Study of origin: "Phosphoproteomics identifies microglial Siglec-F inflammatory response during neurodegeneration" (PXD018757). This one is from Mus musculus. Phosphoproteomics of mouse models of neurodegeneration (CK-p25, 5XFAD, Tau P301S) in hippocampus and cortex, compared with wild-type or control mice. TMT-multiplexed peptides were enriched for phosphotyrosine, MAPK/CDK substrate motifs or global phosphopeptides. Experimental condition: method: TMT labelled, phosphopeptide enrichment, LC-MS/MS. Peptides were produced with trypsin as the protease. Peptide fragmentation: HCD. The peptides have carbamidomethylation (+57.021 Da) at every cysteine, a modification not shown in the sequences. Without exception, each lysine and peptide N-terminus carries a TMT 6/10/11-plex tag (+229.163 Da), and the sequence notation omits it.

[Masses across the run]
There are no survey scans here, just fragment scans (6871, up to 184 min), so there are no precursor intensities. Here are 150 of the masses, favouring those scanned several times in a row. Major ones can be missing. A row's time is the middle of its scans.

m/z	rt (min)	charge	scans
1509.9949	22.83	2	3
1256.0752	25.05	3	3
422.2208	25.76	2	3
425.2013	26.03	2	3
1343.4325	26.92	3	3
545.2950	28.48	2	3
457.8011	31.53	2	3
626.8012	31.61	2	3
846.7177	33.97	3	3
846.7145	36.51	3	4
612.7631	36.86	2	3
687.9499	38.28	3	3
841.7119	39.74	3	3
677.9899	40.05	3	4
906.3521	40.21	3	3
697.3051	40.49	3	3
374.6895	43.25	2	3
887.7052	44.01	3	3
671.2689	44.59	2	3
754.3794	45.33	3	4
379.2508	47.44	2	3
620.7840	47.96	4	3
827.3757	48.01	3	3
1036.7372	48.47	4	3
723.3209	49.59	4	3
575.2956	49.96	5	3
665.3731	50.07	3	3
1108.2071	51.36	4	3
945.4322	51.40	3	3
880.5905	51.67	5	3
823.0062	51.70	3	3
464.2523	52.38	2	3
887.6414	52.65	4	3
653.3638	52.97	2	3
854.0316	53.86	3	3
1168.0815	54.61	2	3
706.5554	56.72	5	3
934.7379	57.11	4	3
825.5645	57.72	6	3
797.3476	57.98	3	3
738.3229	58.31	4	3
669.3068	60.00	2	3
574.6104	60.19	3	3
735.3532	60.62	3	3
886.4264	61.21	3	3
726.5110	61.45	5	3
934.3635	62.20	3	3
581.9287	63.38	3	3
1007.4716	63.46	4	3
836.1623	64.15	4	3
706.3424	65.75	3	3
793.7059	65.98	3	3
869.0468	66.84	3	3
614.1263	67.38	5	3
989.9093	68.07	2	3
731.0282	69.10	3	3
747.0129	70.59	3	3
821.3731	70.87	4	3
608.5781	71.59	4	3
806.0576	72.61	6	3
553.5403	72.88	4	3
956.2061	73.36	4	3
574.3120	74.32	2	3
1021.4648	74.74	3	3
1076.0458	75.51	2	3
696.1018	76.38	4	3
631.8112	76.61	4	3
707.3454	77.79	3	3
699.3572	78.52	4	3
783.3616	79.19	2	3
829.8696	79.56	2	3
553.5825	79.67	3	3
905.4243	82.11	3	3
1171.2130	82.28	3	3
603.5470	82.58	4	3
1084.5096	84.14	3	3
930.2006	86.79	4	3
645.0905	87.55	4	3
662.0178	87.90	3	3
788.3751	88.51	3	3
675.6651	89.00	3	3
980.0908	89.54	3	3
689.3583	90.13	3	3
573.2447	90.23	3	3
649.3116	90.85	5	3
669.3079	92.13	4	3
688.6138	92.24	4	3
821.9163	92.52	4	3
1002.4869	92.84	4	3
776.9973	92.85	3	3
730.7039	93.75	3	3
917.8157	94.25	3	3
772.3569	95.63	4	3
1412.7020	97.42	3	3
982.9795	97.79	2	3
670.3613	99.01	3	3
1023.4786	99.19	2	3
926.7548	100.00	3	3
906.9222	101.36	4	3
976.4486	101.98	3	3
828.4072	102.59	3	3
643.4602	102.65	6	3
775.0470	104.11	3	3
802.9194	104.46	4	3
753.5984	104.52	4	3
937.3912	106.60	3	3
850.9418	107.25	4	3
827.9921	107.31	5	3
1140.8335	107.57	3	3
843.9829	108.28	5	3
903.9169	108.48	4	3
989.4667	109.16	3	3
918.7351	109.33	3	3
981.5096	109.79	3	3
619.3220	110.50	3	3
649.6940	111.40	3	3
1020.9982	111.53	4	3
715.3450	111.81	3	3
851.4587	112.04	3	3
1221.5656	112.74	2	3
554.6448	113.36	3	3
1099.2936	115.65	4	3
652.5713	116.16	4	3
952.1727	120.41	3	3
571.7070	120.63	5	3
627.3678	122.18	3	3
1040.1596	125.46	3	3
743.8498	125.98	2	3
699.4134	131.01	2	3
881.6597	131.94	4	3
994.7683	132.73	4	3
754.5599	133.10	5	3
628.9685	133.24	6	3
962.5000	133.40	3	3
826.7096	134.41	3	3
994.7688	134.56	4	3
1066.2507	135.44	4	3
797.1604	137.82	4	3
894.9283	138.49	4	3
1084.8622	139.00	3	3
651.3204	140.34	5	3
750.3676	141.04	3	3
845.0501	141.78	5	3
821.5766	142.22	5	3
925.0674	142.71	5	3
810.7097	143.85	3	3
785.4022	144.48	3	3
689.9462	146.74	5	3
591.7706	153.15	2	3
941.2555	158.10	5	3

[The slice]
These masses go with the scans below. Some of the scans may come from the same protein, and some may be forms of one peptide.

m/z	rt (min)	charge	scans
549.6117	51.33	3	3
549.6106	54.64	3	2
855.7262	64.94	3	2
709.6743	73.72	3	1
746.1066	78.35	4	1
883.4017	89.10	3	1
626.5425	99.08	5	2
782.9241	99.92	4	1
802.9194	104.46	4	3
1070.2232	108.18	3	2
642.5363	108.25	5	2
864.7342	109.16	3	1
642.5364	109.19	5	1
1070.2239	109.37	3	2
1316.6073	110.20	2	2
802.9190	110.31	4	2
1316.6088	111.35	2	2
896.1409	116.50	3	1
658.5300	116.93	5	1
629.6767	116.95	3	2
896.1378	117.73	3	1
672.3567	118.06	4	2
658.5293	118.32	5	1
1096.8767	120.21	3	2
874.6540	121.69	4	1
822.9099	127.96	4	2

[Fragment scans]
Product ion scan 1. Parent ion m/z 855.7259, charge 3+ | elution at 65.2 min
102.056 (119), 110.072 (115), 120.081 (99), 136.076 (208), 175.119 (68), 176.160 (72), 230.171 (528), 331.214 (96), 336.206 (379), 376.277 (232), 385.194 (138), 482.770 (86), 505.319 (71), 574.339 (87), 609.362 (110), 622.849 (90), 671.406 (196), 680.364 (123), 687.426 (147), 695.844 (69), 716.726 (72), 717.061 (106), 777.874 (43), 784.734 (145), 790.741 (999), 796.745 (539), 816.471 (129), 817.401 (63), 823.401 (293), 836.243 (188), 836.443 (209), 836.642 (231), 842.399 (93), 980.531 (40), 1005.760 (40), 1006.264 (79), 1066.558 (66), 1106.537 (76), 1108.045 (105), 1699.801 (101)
Fragment ions: cleaved tag (230.171) | b4-H3PO4++ (336.206) | y1 (376.277) | Y immonium (136.076) | b4-H3PO4 (671.406) | y4-H3PO4 (687.426) | b4++ (385.194) | y5-H3PO4 (816.471) | E immonium (102.056) | b1 (331.214) | y3-H3PO4 (574.339) | y2 (505.319) | b11-H3PO4++ (695.844) | y7-H3PO4 (1066.558)
What it could be:
1. TTRT[Phospho]PEEGGYSYEIS[Phospho]EK (prob. 95%)
From: Microtubule-associated protein 1B (Map1b, P14873)

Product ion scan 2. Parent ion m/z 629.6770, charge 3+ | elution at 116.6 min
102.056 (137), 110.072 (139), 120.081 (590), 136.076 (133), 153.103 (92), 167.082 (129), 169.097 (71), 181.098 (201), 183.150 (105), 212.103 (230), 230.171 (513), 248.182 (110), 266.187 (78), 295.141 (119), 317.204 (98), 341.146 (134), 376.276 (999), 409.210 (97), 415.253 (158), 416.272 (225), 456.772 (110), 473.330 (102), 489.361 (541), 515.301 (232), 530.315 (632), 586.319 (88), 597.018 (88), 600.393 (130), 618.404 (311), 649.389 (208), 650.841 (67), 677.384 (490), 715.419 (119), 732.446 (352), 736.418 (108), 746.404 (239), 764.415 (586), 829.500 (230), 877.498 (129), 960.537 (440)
Fragment ions: y1 (376.276) | b3 (530.315) | F immonium (120.081) | b5 (764.415) | y2 (489.361) | cleaved tag (230.171) | b4 (677.384) | b7-H3PO4 (960.537) | y4 (732.446) | y3 (618.404) | b5-H2O (746.404) | internal-PN (212.103) | y5 (829.500) | b2 (416.272) | a4 (649.389) | y5++ (415.253) | E immonium (102.056) | internal-PNE (341.146) | y3-H2O (600.393) | b6 (877.498) | y4-NH3 (715.419) | y6-H3PO4++ (456.772) | a5 (736.418) | b1 (317.204) | prec-H3PO4+++ (597.018)
What it could be:
1. SVNFSLT[Phospho]PNEIK (prob. 99%)
From: Microtubule-associated protein 1B (Map1b, P14873)

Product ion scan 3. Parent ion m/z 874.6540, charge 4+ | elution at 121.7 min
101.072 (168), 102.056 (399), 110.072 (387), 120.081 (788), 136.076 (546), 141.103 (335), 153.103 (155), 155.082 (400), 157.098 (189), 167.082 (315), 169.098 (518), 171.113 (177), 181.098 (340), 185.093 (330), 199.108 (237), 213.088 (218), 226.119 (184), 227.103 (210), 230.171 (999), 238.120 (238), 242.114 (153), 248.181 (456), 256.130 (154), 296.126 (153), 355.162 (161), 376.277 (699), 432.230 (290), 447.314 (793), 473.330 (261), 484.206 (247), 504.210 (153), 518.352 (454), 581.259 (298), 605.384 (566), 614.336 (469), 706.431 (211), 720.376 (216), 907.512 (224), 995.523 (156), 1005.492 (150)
Fragment ions: cleaved tag (230.171) | y2 (447.314) | F immonium (120.081) | y1 (376.277) | y4 (605.384) | Y immonium (136.076) | b4-H3PO4 (614.336) | y3 (518.352) | E immonium (102.056) | b2 (432.230) | y5 (706.431) | y8 (995.523) | internal-SPG (242.114) | internal-PGFSD (504.210) | b7-H3PO4 (1005.492)
What it could be:
1. SDIS[Phospho]PLT[Phospho]PRESS[Phospho]PLYSPGFSDSTSAAK (prob. 40%)
2. SDIS[Phospho]PLT[Phospho]PRESSPLYS[Phospho]PGFSDSTSAAK (prob. 25%)
3. SDIS[Phospho]PLT[Phospho]PRES[Phospho]SPLYSPGFSDSTSAAK (prob. 10%)
4. another sequence or form (prob. 25%)
The doubt is over which residue is modified.
From: Microtubule-associated protein 1B (Map1b, P14873), if the peptide is right

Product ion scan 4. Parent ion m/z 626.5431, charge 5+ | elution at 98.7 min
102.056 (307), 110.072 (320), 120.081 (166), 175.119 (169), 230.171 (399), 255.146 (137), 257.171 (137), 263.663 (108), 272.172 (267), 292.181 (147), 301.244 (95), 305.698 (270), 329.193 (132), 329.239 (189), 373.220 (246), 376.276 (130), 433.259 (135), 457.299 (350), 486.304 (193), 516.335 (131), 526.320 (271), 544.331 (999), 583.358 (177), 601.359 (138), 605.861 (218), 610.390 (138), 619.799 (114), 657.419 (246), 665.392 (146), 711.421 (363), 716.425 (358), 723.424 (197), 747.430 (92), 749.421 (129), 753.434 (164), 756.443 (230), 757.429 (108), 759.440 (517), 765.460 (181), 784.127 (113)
Fragment ions: b3 (544.331) | cleaved tag (230.171) | y11-H3PO4++ (711.421) | b2 (457.299) | E immonium (102.056) | b3-H2O (526.320) | y2 (272.172) | b4 (657.419) | y3 (373.220) | b10-H3PO4++ (756.443) | y4 (486.304) | b1 (329.239) | y7-H3PO4 (765.460) | y5 (583.358) | y1 (175.119) | y5++ (292.181) | b8++ (665.392) | y2-NH3 (255.146) | a3 (516.335) | a1 (301.244)
What it could be:
1. VQSLEGEKLS[Phospho]PKSDIS[Phospho]PLTPR (prob. 98%)
From: Microtubule-associated protein 1B (Map1b, P14873)

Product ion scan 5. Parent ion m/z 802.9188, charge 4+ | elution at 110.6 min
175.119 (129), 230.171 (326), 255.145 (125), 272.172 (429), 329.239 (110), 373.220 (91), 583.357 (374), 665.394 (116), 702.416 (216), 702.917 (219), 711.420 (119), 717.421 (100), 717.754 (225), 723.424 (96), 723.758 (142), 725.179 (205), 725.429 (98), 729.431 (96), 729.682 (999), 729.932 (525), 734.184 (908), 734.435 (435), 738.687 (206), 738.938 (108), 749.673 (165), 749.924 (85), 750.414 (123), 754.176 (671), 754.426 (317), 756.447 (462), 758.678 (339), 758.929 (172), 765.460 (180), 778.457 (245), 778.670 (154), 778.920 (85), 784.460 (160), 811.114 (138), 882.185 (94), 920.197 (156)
Fragment ions: b10-H3PO4++ (756.447) | y2 (272.172) | y5 (583.357) | cleaved tag (230.171) | y7-H3PO4 (765.460) | y1 (175.119) | y2-NH3 (255.145) | b8++ (665.394) | b1 (329.239) | y3 (373.220)
What it could be:
1. VQSLEGEKLS[Phospho]PKS[Phospho]DIS[Phospho]PLTPR (prob. 50%)
2. VQS[Phospho]LEGEKLS[Phospho]PKSDIS[Phospho]PLTPR (prob. 30%)
3. VQS[Phospho]LEGEKLSPKS[Phospho]DIS[Phospho]PLTPR (prob. 5%)
4. another sequence or form (prob. 15%)
The doubt is over which residue is modified.
From: Microtubule-associated protein 1B (Map1b, P14873)

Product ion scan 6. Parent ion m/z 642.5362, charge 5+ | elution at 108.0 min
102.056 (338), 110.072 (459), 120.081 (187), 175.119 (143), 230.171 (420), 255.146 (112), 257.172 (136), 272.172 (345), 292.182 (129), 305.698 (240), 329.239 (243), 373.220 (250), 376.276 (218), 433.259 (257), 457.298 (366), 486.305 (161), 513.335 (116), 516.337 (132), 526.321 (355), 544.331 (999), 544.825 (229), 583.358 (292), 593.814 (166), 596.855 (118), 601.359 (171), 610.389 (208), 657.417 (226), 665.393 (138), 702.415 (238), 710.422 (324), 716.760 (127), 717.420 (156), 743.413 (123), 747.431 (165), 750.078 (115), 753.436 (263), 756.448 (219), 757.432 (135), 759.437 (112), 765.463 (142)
Against scan 4, the neutral mass is about 79.97 Da heavier. The peaks in common include that scan's b4, b8++, y1, y2, y3, y4, y5 and y5++.
Fragment ions: b3 (544.331) | cleaved tag (230.171) | b2 (457.298) | b3-H2O (526.321) | y2 (272.172) | E immonium (102.056) | y5 (583.358) | y3 (373.220) | b1 (329.239) | b4 (657.417) | b10-H3PO4++ (756.448) | y4 (486.305) | y1 (175.119) | y7-H3PO4 (765.463) | b8++ (665.393) | a3 (516.337) | y5++ (292.182) | y2-NH3 (255.146)
What it could be:
1. VQSLEGEKLS[Phospho]PKS[Phospho]DIS[Phospho]PLTPR (prob. 95%)
From: Microtubule-associated protein 1B (Map1b, P14873)

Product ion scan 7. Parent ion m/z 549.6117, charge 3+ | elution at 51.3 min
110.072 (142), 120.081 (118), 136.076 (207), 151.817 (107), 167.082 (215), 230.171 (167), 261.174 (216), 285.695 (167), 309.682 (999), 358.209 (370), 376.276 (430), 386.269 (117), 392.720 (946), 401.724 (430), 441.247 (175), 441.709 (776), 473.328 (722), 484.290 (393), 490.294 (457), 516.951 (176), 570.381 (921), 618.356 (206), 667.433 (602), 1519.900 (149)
Fragment ions: b3-H3PO4++ (309.682) | y3 (570.381) | b5-H3PO4++ (441.709) | y2 (473.328) | y4 (667.433) | y1 (376.276) | b4-H3PO4++ (358.209) | Y immonium (136.076) | b3-H3PO4 (618.356) | prec-H3PO4+++ (516.951) | cleaved tag (230.171) | y3++ (285.695) | b1 (386.269)
What it could be:
1. RYS[Phospho]PS[Phospho]PPPK (prob. 99%)
From: Serine/arginine repetitive matrix protein 1 (Srrm1, Q52KI8)

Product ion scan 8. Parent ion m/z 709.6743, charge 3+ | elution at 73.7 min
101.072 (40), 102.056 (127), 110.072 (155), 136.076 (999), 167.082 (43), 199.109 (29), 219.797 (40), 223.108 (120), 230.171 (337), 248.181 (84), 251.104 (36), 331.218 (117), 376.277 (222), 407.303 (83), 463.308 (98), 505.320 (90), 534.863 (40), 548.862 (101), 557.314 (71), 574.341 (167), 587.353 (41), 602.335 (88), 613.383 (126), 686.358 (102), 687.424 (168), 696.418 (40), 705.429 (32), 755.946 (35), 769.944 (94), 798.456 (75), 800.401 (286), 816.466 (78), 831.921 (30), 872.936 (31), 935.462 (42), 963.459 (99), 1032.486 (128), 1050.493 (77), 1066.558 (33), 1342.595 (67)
Against scan 1, this peptide measures about 438.15 Da lighter. Shared peaks include scan 1's b1, y1 and y2.
Fragment ions: Y immonium (136.076) | cleaved tag (230.171) | b6 (800.401) | y1 (376.277) | y4-H3PO4 (687.424) | y3-H3PO4 (574.341) | b8-H2O (1032.486) | E immonium (102.056) | internal-YS-CO (223.108) | b1 (331.218) | b4 (686.358) | b7 (963.459) | y2 (505.320) | y5-H3PO4 (816.466) | b8 (1050.493) | b3 (557.314) | b10 (1342.595) | a7 (935.462) | internal-YS (251.104) | y7-H3PO4 (1066.558)
What it could be:
1. TPEEGGYSYEIS[Phospho]EK (prob. 99%)
From: Microtubule-associated protein 1B (Map1b, P14873)

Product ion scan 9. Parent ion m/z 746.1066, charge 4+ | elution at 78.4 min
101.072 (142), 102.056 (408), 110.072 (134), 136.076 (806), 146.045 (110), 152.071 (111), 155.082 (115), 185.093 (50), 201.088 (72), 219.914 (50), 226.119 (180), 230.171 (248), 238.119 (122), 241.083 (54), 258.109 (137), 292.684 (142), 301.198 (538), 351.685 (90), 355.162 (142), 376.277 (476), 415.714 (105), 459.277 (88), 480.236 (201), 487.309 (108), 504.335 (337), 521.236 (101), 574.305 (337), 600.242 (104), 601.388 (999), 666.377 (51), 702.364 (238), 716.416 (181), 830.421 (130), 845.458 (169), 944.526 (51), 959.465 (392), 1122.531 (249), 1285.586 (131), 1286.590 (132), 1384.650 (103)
Fragment ions: Y immonium (136.076) | y1 (376.277) | E immonium (102.056) | b3 (574.305) | cleaved tag (230.171) | b4 (702.364) | Q immonium (101.072) | y6++ (459.277)
What it could be:
1. TENQY[Phospho]QREM[Oxidation]VAMEEAEEVLK (prob. 30%)
2. TENQY[Phospho]QREMVAM[Oxidation]EEAEEVLK (prob. 30%)
3. another sequence or form (prob. 40%)
The doubt is over which residue is modified.
From: Limbin (Evc2, Q8K1G2), if the peptide is right

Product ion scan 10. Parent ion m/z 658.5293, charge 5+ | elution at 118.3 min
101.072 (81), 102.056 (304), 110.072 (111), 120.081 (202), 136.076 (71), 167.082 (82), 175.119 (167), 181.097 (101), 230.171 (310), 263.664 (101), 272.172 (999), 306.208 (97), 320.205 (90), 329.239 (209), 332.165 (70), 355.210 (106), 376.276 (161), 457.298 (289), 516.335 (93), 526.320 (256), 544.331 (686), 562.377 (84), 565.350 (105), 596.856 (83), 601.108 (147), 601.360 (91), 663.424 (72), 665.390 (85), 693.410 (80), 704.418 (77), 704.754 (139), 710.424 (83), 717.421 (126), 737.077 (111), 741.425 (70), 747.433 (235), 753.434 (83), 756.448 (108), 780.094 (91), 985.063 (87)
Relative to scan 6, this peptide measures about 79.97 Da heavier. Recurring here: scan 6's b1, b2, b3, b8++, y1 and y2. Shifted by that mass, divided by the ion's charge: that scan's y5++ to 332.165.
Fragment ions: y2 (272.172) | b3 (544.331) | cleaved tag (230.171) | E immonium (102.056) | b2 (457.298) | b3-H2O (526.320) | b1 (329.239) | y1 (175.119) | b10-H3PO4++ (756.448) | y3-H3PO4 (355.210) | y5-H3PO4 (565.350) | a3 (516.335) | b8++ (665.390) | Q immonium (101.072) | y5++ (332.165)
What it could be:
1. VQSLEGEKLS[Phospho]PKS[Phospho]DIS[Phospho]PLT[Phospho]PR (prob. 70%)
2. VQS[Phospho]LEGEKLSPKS[Phospho]DIS[Phospho]PLT[Phospho]PR (prob. 10%)
3. VQS[Phospho]LEGEKLS[Phospho]PKSDIS[Phospho]PLT[Phospho]PR (prob. 5%)
4. another sequence or form (prob. 15%)
The doubt is over which residue is modified.
From: Microtubule-associated protein 1B (Map1b, P14873)

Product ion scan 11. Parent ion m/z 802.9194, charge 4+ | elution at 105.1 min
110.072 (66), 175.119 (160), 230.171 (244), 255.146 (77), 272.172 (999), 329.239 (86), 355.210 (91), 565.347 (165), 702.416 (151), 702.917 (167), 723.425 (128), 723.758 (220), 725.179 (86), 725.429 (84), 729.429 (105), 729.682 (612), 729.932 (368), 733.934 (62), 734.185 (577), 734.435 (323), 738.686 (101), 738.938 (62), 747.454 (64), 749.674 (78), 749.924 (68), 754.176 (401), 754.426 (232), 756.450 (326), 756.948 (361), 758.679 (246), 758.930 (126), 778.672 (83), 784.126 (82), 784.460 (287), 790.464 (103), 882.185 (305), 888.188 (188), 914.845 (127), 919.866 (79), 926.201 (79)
Fragment ions: y2 (272.172) | b10-H3PO4++ iso1 (756.948) | b10-H3PO4++ (756.450) | cleaved tag (230.171) | y5-H3PO4 (565.347) | y1 (175.119) | y3-H3PO4 (355.210) | b1 (329.239) | y2-NH3 (255.146)
What it could be:
1. VQSLEGEKLS[Phospho]PKSDIS[Phospho]PLT[Phospho]PR (prob. 30%)
2. VQS[Phospho]LEGEKLSPKSDIS[Phospho]PLT[Phospho]PR (prob. 30%)
3. another sequence or form (prob. 40%)
The doubt is over which residue is modified.
From: Microtubule-associated protein 1B (Map1b, P14873), if the peptide is right

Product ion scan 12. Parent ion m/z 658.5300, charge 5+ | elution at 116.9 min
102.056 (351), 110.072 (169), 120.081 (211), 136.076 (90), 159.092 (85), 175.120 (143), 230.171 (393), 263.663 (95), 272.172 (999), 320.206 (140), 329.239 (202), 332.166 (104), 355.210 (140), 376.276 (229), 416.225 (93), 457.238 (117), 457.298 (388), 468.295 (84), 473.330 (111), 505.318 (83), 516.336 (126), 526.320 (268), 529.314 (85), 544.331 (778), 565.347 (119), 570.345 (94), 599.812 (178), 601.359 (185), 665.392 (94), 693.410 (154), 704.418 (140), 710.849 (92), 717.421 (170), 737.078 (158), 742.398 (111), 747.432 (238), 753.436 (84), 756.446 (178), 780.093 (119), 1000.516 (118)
Compared with scan 6, the neutral mass is about 79.97 Da heavier. Recurring here: that scan's b1, b2, b3, b8++, y1 and y2. Moved by the same mass, divided by the ion's charge: scan 6's y5++ to 332.166.
Fragment ions: y2 (272.172) | b3 (544.331) | cleaved tag (230.171) | b2 (457.298) | E immonium (102.056) | b3-H2O (526.320) | b1 (329.239) | b10-H3PO4++ (756.446) | y1 (175.120) | y3-H3PO4 (355.210) | a3 (516.336) | y5-H3PO4 (565.347) | y5++ (332.166) | b8++ (665.392) | y4-H3PO4 (468.295)
What it could be:
1. VQSLEGEKLS[Phospho]PKS[Phospho]DIS[Phospho]PLT[Phospho]PR (prob. 90%)
From: Microtubule-associated protein 1B (Map1b, P14873)

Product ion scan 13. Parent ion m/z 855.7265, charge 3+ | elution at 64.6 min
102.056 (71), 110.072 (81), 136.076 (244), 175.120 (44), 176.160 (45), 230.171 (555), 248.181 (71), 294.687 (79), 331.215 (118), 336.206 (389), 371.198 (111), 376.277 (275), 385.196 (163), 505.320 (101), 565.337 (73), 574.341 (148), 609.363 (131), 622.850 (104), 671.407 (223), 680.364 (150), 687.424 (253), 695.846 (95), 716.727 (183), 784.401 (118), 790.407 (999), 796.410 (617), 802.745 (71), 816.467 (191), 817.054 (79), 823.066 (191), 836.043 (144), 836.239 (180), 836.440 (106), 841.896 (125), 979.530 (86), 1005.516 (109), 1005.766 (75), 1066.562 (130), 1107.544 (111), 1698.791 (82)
Same precursor as scan 1. Recurring here: scan 1's b1, b4++, y1 and y2.
Fragment ions: cleaved tag (230.171) | b4-H3PO4++ (336.206) | y1 (376.277) | y4-H3PO4 (687.424) | Y immonium (136.076) | b4-H3PO4 (671.407) | prec-H3PO4+++ (823.066) | y5-H3PO4 (816.467) | b4++ (385.196) | y3-H3PO4 (574.341) | y7-H3PO4 (1066.562) | b13-H3PO4++ (841.896) | b1 (331.215) | y2 (505.320) | b11-H3PO4++ (695.846) | y6-H3PO4 (979.530) | b3++ (294.687) | E immonium (102.056)
What it could be:
1. TTRT[Phospho]PEEGGYSYEIS[Phospho]EK (prob. 98%)
From: Microtubule-associated protein 1B (Map1b, P14873)

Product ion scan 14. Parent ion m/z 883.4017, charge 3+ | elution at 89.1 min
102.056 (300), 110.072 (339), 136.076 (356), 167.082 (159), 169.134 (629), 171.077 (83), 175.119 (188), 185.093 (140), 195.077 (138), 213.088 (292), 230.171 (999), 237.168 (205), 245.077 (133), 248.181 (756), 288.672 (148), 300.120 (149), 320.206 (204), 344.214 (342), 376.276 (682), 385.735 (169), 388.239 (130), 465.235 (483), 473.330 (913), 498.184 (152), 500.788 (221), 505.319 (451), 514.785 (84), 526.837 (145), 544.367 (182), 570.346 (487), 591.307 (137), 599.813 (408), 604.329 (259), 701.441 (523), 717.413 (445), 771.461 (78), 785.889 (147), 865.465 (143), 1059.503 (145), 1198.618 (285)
Fragment ions: cleaved tag (230.171) | a3 (473.330) | y1 (376.276) | y4 (701.441) | b4-H3PO4 (570.346) | y2 (505.319) | y9-H3PO4++ (599.813) | E immonium (102.056) | y9-H3PO4 (1198.618) | y5-H3PO4++ (385.735) | internal-PDS (300.120) | b2 (388.239)
What it could be:
1. ASLS[Phospho]PM[Oxidation]DEPVPDSES[Phospho]PVEK (prob. 85%)
2. ASLS[Phospho]PM[Oxidation]DEPVPDS[Phospho]ESPVEK (prob. 5%)
The doubt is over which residue is modified.
From: Microtubule-associated protein 1B (Map1b, P14873)

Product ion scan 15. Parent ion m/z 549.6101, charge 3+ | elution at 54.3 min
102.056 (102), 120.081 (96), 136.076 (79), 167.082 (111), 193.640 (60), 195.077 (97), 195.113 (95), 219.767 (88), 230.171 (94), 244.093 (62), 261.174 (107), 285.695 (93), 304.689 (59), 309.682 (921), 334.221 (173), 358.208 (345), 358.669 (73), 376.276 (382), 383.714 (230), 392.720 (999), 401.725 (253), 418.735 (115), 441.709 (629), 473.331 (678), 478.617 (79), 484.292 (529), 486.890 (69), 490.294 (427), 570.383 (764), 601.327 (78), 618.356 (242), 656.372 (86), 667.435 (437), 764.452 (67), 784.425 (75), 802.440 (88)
Same precursor as scan 7, but 3 min later. Recurring here: that scan's y1, y2, y3, y3++ and y4.
Fragment ions: b3-H3PO4++ (309.682) | y3 (570.383) | y2 (473.331) | b5-H3PO4++ (441.709) | y4 (667.435) | y1 (376.276) | b4-H3PO4++ (358.208) | b3-H3PO4 (618.356) | y4++ (334.221) | internal-PP (195.113) | cleaved tag (230.171) | y3++ (285.695) | Y immonium (136.076) | b3++ (358.669) | b1++ (193.640)
What it could be:
1. RYS[Phospho]PS[Phospho]PPPK (prob. 99%)
From: Serine/arginine repetitive matrix protein 1 (Srrm1, Q52KI8)

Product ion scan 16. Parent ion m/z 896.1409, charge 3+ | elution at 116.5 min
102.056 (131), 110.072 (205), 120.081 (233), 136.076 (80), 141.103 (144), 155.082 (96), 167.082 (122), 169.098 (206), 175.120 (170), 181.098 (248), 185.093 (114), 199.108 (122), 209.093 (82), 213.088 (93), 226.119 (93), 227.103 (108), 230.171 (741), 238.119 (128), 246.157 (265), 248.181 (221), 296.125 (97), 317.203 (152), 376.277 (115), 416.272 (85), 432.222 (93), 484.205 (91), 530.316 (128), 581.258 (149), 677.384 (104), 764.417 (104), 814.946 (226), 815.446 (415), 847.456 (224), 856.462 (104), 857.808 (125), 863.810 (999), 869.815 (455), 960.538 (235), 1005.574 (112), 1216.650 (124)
Compared with scan 2, the neutral mass is about 799.39 Da heavier. The peaks in common include scan 2's b1, b2, b3, b4 and b5. Moved by the same mass, divided by the ion's charge: that scan's y5++ to 814.946 (y13++ here).
Fragment ions: cleaved tag (230.171) | y13++ iso1 (815.446) | y2 (246.157) | b7-H3PO4 (960.538) | F immonium (120.081) | y13++ (814.946) | y1 (175.120) | b1 (317.203) | E immonium (102.056) | b3 (530.316) | b4 (677.384) | b5 (764.417) | y14-H3PO4++ (856.462) | y4 (432.222) | b2 (416.272)
What it could be:
1. SVNFSLT[Phospho]PNEIKVSAEGEAR (prob. 98%)
From: Microtubule-associated protein 1B (Map1b, P14873)

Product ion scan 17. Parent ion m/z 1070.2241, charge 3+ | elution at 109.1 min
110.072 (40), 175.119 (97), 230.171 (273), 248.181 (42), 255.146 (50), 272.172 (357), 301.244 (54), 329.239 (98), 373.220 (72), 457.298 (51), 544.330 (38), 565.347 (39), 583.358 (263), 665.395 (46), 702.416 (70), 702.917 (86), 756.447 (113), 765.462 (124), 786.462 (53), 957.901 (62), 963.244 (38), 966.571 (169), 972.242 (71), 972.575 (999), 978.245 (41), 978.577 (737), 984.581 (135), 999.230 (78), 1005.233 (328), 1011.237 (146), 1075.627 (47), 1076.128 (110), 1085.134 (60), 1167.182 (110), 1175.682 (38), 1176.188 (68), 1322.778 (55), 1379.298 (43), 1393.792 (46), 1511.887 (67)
Same neutral mass as scan 6, in a different charge state. The peaks in common include that scan's b1, b2, b3, b8++, y1, y2, y3 and y5.
Fragment ions: y2 (272.172) | cleaved tag (230.171) | y5 (583.358) | y7-H3PO4 (765.462) | b10-H3PO4++ (756.447) | b1 (329.239) | y1 (175.119) | y3 (373.220) | b10-H3PO4 (1511.887) | a1 (301.244) | b5 (786.462) | b2 (457.298) | y2-NH3 (255.146) | b8++ (665.395) | y5-H2O (565.347) | b3 (544.330)
What it could be:
1. VQSLEGEKLS[Phospho]PKS[Phospho]DIS[Phospho]PLTPR (prob. 95%)
From: Microtubule-associated protein 1B (Map1b, P14873)

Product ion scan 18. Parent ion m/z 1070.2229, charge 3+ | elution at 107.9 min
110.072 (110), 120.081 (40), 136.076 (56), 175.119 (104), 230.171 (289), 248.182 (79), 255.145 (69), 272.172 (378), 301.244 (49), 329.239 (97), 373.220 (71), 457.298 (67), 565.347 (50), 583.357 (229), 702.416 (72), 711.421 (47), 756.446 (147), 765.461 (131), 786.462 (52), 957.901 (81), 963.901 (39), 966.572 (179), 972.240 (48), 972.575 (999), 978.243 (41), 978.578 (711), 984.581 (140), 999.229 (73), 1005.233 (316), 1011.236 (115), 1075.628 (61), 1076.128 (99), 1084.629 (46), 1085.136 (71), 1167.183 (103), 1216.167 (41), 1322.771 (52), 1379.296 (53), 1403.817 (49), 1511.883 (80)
Fragment ions: no assignments
What it could be: not identified

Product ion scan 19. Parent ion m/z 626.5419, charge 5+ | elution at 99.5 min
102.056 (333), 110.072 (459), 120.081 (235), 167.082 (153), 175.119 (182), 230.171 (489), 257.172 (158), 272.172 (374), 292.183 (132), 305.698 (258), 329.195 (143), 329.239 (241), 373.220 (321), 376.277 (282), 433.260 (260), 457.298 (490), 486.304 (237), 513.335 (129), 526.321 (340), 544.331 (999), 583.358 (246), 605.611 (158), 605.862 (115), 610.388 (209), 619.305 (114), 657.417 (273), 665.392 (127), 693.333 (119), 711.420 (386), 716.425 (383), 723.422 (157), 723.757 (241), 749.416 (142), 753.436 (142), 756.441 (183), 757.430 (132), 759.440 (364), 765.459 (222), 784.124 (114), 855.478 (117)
Same precursor as scan 4. The peaks in common include that scan's b4, b8++, y1, y2, y3, y4, y5 and y5++.
Fragment ions: b3 (544.331) | b2 (457.298) | cleaved tag (230.171) | y11-H3PO4++ (711.420) | y2 (272.172) | b3-H2O (526.321) | E immonium (102.056) | y3 (373.220) | b4 (657.417) | y5 (583.358) | b1 (329.239) | y4 (486.304) | y7-H3PO4 (765.459) | b10-H3PO4++ (756.441) | y1 (175.119) | y5++ (292.183) | b8++ (665.392)
What it could be:
1. VQSLEGEKLS[Phospho]PKSDIS[Phospho]PLTPR (prob. 98%)
From: Microtubule-associated protein 1B (Map1b, P14873)

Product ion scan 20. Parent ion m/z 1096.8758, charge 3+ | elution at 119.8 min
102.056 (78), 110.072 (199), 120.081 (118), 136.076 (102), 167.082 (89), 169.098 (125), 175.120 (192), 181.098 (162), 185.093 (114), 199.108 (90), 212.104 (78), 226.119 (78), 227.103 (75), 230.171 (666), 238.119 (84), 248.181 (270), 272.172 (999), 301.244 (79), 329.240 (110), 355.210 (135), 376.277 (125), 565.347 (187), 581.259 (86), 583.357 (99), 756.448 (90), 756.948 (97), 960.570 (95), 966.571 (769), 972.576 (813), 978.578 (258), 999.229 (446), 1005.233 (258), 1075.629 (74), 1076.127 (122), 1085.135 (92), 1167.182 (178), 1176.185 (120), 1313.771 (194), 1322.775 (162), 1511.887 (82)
Fragment ions: y2 (272.172) | cleaved tag (230.171) | y1 (175.120) | y5-H3PO4 (565.347) | y3-H3PO4 (355.210) | b1 (329.240) | b10-H3PO4++ iso1 (756.948) | b10-H3PO4++ (756.448) | b10-H3PO4 (1511.887) | a1 (301.244) | E immonium (102.056)
What it could be:
1. VQS[Phospho]LEGEKLSPKS[Phospho]DIS[Phospho]PLT[Phospho]PR (prob. 45%)
2. VQSLEGEKLS[Phospho]PKS[Phospho]DIS[Phospho]PLT[Phospho]PR (prob. 15%)
3. VQS[Phospho]LEGEKLS[Phospho]PKSDIS[Phospho]PLT[Phospho]PR (prob. 5%)
4. another sequence or form (prob. 35%)
The doubt is over which residue is modified.
From: Microtubule-associated protein 1B (Map1b, P14873), if the peptide is right

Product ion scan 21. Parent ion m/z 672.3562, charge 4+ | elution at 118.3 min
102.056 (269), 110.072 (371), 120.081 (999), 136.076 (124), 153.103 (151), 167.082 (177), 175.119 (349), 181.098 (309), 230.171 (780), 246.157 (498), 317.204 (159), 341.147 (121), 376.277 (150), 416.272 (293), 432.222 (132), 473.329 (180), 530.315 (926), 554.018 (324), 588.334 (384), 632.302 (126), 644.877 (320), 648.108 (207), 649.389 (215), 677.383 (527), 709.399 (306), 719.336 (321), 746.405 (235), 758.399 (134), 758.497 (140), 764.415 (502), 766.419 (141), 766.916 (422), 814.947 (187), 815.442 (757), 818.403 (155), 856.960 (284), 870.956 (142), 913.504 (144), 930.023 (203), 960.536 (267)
Same neutral mass as scan 16, in a different charge state, but 2 min later. Shared peaks include that scan's b2, b3, b4, b5, y1, y2, y4 and y13++.
Fragment ions: F immonium (120.081) | b3 (530.315) | cleaved tag (230.171) | b4 (677.383) | b5 (764.415) | y2 (246.157) | y9++ (588.334) | y1 (175.119) | y7 (719.336) | y10++ (644.877) | y11++ (709.399) | b2 (416.272) | E immonium (102.056) | b7-H3PO4 (960.536) | b5-H2O (746.405) | a4 (649.389) | y13++ (814.947) | b1 (317.204) | y8 (818.403) | y12++ (766.419) | y4 (432.222) | y6 (632.302) | internal-PNE (341.147)
What it could be:
1. SVNFSLT[Phospho]PNEIKVSAEGEAR (prob. 98%)
From: Microtubule-associated protein 1B (Map1b, P14873)

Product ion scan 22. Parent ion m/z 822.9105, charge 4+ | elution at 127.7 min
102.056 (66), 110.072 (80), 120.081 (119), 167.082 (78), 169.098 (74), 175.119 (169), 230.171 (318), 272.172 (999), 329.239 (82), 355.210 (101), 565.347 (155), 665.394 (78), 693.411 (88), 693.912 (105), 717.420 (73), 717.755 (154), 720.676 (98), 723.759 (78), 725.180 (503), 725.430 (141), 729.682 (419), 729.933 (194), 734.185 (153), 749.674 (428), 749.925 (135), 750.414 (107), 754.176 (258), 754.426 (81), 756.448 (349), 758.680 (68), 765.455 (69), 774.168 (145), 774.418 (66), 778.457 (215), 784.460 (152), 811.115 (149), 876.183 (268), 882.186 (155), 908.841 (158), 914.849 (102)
Same neutral mass as scan 12, at another charge, but 11 min later. Shared peaks include scan 12's b1, b8++, y1 and y2.
Fragment ions: y2 (272.172) | b10-H3PO4++ (756.448) | cleaved tag (230.171) | y1 (175.119) | y5-H3PO4 (565.347) | y3-H3PO4 (355.210) | b1 (329.239) | b8++ (665.394) | E immonium (102.056)
What it could be:
1. VQSLEGEKLS[Phospho]PKS[Phospho]DIS[Phospho]PLT[Phospho]PR (prob. 60%)
2. VQS[Phospho]LEGEKLS[Phospho]PKS[Phospho]DISPLT[Phospho]PR (prob. 10%)
3. VQS[Phospho]LEGEKLSPKS[Phospho]DIS[Phospho]PLT[Phospho]PR (prob. 5%)
4. VQS[Phospho]LEGEKLS[Phospho]PKSDIS[Phospho]PLT[Phospho]PR (prob. 5%)
5. another sequence or form (prob. 20%)
The doubt is over which residue is modified.
From: Microtubule-associated protein 1B (Map1b, P14873), if the peptide is right

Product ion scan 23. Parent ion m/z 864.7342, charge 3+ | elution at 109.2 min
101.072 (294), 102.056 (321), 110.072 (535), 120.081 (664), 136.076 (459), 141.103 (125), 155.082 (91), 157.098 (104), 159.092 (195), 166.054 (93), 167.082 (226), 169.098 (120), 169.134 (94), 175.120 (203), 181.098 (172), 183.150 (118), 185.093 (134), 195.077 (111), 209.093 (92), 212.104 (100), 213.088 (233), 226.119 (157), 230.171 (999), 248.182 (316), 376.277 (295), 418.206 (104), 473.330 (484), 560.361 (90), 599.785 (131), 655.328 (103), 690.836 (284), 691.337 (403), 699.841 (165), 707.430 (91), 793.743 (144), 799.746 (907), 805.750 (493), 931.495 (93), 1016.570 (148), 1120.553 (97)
Fragment ions: cleaved tag (230.171) | F immonium (120.081) | y2 (473.330) | E immonium (102.056) | y1 (376.277) | y7 (1016.570) | b8-H3PO4++ (599.785) | y4 (707.430) | y3 (560.361)
What it could be:
1. EECPRPMS[Phospho]IS[Phospho]PPDFSPK (prob. 90%)
From: Microtubule-associated protein 1B (Map1b, P14873)

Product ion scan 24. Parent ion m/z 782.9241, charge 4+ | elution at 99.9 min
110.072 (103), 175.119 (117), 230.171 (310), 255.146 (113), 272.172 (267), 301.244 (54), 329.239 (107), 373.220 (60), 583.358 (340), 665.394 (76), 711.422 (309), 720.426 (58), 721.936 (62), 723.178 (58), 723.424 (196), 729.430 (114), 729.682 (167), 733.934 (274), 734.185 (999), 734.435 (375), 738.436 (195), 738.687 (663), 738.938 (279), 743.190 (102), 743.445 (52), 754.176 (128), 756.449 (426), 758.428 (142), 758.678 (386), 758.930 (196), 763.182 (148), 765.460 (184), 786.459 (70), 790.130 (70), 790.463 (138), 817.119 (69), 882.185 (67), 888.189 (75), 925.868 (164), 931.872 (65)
Same neutral mass as scan 19, at another charge and at about the same time. Recurring here: that scan's b1, b8++, y1, y2, y3 and y5.
Fragment ions: b10-H3PO4++ (756.449) | prec-H3PO4++++ iso1 (758.678) | y5 (583.358) | cleaved tag (230.171) | y11-H3PO4++ (711.422) | y2 (272.172) | prec-H3PO4++++ iso2 (758.930) | y7-H3PO4 (765.460) | prec-H3PO4++++ (758.428) | y1 (175.119) | y2-NH3 (255.146) | b1 (329.239) | b8++ (665.394) | b5 (786.459) | b9++ (721.936) | y3 (373.220) | a1 (301.244)
What it could be:
1. VQSLEGEKLS[Phospho]PKSDIS[Phospho]PLTPR (prob. 98%)
From: Microtubule-associated protein 1B (Map1b, P14873)

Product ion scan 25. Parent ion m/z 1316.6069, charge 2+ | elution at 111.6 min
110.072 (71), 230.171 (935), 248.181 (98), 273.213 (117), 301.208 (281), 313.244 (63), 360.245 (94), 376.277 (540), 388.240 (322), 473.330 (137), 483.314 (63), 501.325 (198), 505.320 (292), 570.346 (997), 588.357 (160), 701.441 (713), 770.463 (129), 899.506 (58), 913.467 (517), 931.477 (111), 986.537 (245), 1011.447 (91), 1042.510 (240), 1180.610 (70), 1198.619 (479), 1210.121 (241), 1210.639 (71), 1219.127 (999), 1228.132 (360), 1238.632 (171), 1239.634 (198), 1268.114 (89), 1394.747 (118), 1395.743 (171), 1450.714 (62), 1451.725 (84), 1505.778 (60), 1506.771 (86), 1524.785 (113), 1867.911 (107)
Compared with scan 14, this peptide measures about 15.98 Da lighter. Shared peaks include scan 14's b2, y1, y2 and y4.
Fragment ions: b4-H3PO4 (570.346) | cleaved tag (230.171) | y4 (701.441) | y1 (376.277) | b7-H3PO4 (913.467) | y9-H3PO4 (1198.619) | b2 (388.240) | y2 (505.320) | b1 (301.208) | y7-H3PO4 (986.537) | b8-H3PO4 (1042.510) | b3 (501.325) | b10-H3PO4 iso1 (1239.634) | b10-H3PO4 (1238.632) | y11-H3PO4 iso1 (1395.743) | a3 (473.330) | y5-H3PO4 (770.463) | y11-H3PO4 (1394.747) | a1 (273.213) | a2 (360.245) | b7 (1011.447) | b12-H3PO4 iso1 (1451.725) | b3-H2O (483.314) | b12-H3PO4 (1450.714) | y6-H3PO4 (899.506)
What it could be:
1. ASLS[Phospho]PMDEPVPDSES[Phospho]PVEK (prob. 98%)
From: Microtubule-associated protein 1B (Map1b, P14873)

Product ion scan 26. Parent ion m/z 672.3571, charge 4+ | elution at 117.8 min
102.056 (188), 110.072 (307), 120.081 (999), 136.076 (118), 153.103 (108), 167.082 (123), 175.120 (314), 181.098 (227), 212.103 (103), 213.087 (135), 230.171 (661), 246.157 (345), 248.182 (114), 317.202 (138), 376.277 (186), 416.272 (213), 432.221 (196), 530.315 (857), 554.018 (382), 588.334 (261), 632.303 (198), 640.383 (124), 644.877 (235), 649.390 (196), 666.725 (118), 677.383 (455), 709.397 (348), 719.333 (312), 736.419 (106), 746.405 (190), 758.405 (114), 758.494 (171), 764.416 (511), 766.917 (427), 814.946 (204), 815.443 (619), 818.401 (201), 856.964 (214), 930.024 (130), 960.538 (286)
Same neutral mass as scan 16, at another charge. Recurring here: scan 16's b2, b3, b4, b5, y1, y2, y4 and y13++.
Fragment ions: F immonium (120.081) | b3 (530.315) | cleaved tag (230.171) | b5 (764.416) | b4 (677.383) | y11++ (709.397) | y2 (246.157) | y1 (175.120) | y7 (719.333) | b7-H3PO4 (960.538) | y9++ (588.334) | y10++ (644.877) | b2 (416.272) | y13++ (814.946) | y8 (818.401) | y6 (632.303) | a4 (649.390) | y4 (432.221) | b5-H2O (746.405) | E immonium (102.056) | b1 (317.202) | a5 (736.419) | internal-PN (212.103)
What it could be:
1. SVNFSLT[Phospho]PNEIKVSAEGEAR (prob. 98%)
From: Microtubule-associated protein 1B (Map1b, P14873)

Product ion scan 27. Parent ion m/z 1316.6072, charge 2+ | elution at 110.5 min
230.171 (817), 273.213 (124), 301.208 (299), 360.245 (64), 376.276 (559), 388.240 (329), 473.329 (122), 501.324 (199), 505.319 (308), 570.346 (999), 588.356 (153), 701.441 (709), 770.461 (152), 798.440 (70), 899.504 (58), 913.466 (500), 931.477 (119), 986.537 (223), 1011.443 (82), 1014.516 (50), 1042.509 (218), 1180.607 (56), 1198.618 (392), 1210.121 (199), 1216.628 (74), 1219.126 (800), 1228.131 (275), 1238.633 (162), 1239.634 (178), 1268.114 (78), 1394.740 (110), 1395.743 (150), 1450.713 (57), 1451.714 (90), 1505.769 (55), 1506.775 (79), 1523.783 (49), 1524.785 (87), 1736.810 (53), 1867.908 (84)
Same precursor as scan 25. Shared peaks include that scan's b1, b2, b3, b7, y1, y2 and y4.
Fragment ions: b4-H3PO4 (570.346) | cleaved tag (230.171) | y4 (701.441) | y1 (376.276) | b7-H3PO4 (913.466) | y9-H3PO4 (1198.618) | b2 (388.240) | y2 (505.319) | b1 (301.208) | y7-H3PO4 (986.537) | b8-H3PO4 (1042.509) | b3 (501.324) | b10-H3PO4 iso1 (1239.634) | b10-H3PO4 (1238.633) | y5-H3PO4 (770.461) | y11-H3PO4 iso1 (1395.743) | a1 (273.213) | a3 (473.329) | y11-H3PO4 (1394.740) | b12-H3PO4 iso1 (1451.714) | y12-H3PO4 iso1 (1524.785) | b7 (1011.443) | b6-H3PO4 (798.440) | a2 (360.245) | y6-H3PO4 (899.504) | b12-H3PO4 (1450.713) | y12-H3PO4 (1523.783)
What it could be:
1. ASLS[Phospho]PMDEPVPDSES[Phospho]PVEK (prob. 98%)
From: Microtubule-associated protein 1B (Map1b, P14873)

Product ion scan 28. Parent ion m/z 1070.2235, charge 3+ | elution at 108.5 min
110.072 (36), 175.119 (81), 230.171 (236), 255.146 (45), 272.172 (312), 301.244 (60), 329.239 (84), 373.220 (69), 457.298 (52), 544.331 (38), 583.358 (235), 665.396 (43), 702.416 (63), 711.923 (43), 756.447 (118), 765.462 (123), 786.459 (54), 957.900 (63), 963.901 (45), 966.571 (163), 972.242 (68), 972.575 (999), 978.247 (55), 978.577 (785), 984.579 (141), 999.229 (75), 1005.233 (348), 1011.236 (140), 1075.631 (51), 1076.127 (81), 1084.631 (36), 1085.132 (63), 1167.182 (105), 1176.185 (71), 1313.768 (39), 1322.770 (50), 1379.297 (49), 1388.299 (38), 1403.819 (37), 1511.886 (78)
Same precursor as scan 17. Shared peaks include that scan's b2, b3, b5, b8++, y1, y2, y3 and y5.
Fragment ions: y2 (272.172) | cleaved tag (230.171) | y5 (583.358) | y7-H3PO4 (765.462) | b10-H3PO4++ (756.447) | b1 (329.239) | y1 (175.119) | b10-H3PO4 (1511.886) | y3 (373.220) | a1 (301.244) | b5 (786.459) | b2 (457.298) | y2-NH3 (255.146) | b8++ (665.396) | b3 (544.331)
What it could be:
1. VQSLEGEKLS[Phospho]PKS[Phospho]DIS[Phospho]PLTPR (prob. 98%)
From: Microtubule-associated protein 1B (Map1b, P14873)

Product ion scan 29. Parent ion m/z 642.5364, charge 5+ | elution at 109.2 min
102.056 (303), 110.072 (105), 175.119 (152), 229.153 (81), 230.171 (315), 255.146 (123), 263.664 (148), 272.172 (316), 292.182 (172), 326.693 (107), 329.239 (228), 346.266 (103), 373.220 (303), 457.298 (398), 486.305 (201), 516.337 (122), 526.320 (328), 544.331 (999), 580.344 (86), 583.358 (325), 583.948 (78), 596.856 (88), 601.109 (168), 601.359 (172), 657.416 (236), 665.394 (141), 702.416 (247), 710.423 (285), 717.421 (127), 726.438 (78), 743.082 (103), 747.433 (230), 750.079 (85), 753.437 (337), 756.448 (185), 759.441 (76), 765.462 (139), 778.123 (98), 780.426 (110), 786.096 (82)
Same precursor as scan 6. Recurring here: that scan's b4, b8++, y1, y2, y3, y4, y5 and y5++.
Fragment ions: b3 (544.331) | b2 (457.298) | b3-H2O (526.320) | y5 (583.358) | y2 (272.172) | cleaved tag (230.171) | E immonium (102.056) | y3 (373.220) | b4 (657.416) | b1 (329.239) | y4 (486.305) | b10-H3PO4++ (756.448) | y5++ (292.182) | y1 (175.119) | b8++ (665.394) | y7-H3PO4 (765.462) | y2-NH3 (255.146) | a3 (516.337) | y6-H3PO4++ (326.693)
What it could be:
1. VQSLEGEKLS[Phospho]PKS[Phospho]DIS[Phospho]PLTPR (prob. 95%)
From: Microtubule-associated protein 1B (Map1b, P14873)

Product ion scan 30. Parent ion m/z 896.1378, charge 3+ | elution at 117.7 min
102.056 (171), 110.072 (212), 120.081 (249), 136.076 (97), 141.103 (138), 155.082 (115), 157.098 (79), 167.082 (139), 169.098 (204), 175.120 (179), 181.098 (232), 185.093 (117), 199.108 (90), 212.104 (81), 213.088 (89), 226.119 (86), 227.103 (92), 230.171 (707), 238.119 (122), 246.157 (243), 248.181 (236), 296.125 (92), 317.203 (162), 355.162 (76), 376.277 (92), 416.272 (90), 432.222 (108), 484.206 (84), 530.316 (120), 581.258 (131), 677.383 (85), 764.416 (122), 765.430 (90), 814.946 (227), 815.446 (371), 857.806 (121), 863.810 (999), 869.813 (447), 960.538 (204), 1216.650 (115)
Same neutral mass as scan 21, at another charge. Shared peaks include scan 21's b2, b3, b4, b5, y1, y2, y4 and y13++.
Fragment ions: cleaved tag (230.171) | y13++ iso1 (815.446) | F immonium (120.081) | y2 (246.157) | y13++ (814.946) | b7-H3PO4 (960.538) | y1 (175.120) | E immonium (102.056) | b1 (317.203) | b5 (764.416) | b3 (530.316) | y4 (432.222) | b2 (416.272) | b4 (677.383)
What it could be:
1. SVNFSLT[Phospho]PNEIKVSAEGEAR (prob. 85%)
2. another sequence or form (prob. 15%)
From: Microtubule-associated protein 1B (Map1b, P14873)

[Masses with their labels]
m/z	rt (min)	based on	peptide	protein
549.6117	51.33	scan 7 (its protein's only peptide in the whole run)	RYS[Phospho]PS[Phospho]PPPK	Srrm1 (rests on one peptide)
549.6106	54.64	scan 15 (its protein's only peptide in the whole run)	RYS[Phospho]PS[Phospho]PPPK	Srrm1 (rests on one peptide)
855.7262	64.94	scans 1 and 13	TTRT[Phospho]PEEGGYSYEIS[Phospho]EK	Map1b
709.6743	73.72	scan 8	TPEEGGYSYEIS[Phospho]EK	Map1b
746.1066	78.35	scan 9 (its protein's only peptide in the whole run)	TENQY[Phospho]QREM[Oxidation]VAMEEAEEVLK (only a guess)	Evc2, if the peptide is right (rests on one peptide)
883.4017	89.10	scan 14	ASLS[Phospho]PM[Oxidation]DEPVPDSES[Phospho]PVEK (site uncertain)	Map1b
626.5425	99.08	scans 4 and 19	VQSLEGEKLS[Phospho]PKSDIS[Phospho]PLTPR	Map1b
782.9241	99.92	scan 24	VQSLEGEKLS[Phospho]PKSDIS[Phospho]PLTPR	Map1b
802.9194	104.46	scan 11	VQSLEGEKLS[Phospho]PKSDIS[Phospho]PLT[Phospho]PR (only a guess)	Map1b, if the peptide is right
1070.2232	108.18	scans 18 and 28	VQSLEGEKLS[Phospho]PKS[Phospho]DIS[Phospho]PLTPR	Map1b
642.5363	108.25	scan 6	VQSLEGEKLS[Phospho]PKS[Phospho]DIS[Phospho]PLTPR	Map1b
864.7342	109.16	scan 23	EECPRPMS[Phospho]IS[Phospho]PPDFSPK	Map1b
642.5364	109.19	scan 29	VQSLEGEKLS[Phospho]PKS[Phospho]DIS[Phospho]PLTPR	Map1b
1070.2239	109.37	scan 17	VQSLEGEKLS[Phospho]PKS[Phospho]DIS[Phospho]PLTPR	Map1b
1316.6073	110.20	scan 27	ASLS[Phospho]PMDEPVPDSES[Phospho]PVEK	Map1b
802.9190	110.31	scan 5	VQSLEGEKLS[Phospho]PKS[Phospho]DIS[Phospho]PLTPR (site uncertain)	Map1b
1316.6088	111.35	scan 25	ASLS[Phospho]PMDEPVPDSES[Phospho]PVEK	Map1b
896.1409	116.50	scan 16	SVNFSLT[Phospho]PNEIKVSAEGEAR	Map1b
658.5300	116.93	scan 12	VQSLEGEKLS[Phospho]PKS[Phospho]DIS[Phospho]PLT[Phospho]PR	Map1b
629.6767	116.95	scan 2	SVNFSLT[Phospho]PNEIK	Map1b
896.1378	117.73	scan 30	SVNFSLT[Phospho]PNEIKVSAEGEAR	Map1b
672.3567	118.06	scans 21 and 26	SVNFSLT[Phospho]PNEIKVSAEGEAR	Map1b
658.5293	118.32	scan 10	VQSLEGEKLS[Phospho]PKS[Phospho]DIS[Phospho]PLT[Phospho]PR (site uncertain)	Map1b
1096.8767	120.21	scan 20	VQS[Phospho]LEGEKLSPKS[Phospho]DIS[Phospho]PLT[Phospho]PR (only a guess)	Map1b, if the peptide is right
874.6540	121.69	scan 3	SDIS[Phospho]PLT[Phospho]PRESS[Phospho]PLYSPGFSDSTSAAK (only a guess)	Map1b, if the peptide is right
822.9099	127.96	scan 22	VQSLEGEKLS[Phospho]PKS[Phospho]DIS[Phospho]PLT[Phospho]PR (uncertain)	Map1b, if the peptide is right

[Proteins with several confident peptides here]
- Scans 1, 2, 4, 5, 6, 8, 10, 12, 13, 14, 16, 17, 19, 21, 23, 24, 25, 26, 27, 28, 29 and 30: 7 peptides of Microtubule-associated protein 1B (Map1b, P14873). These scans cover residues 1271-1290, 1370-1388, 1607-1623, 1766-1786 and 1942-1958 of its 2464 residues. Scans 3, 11, 20 and 22 may belong here too.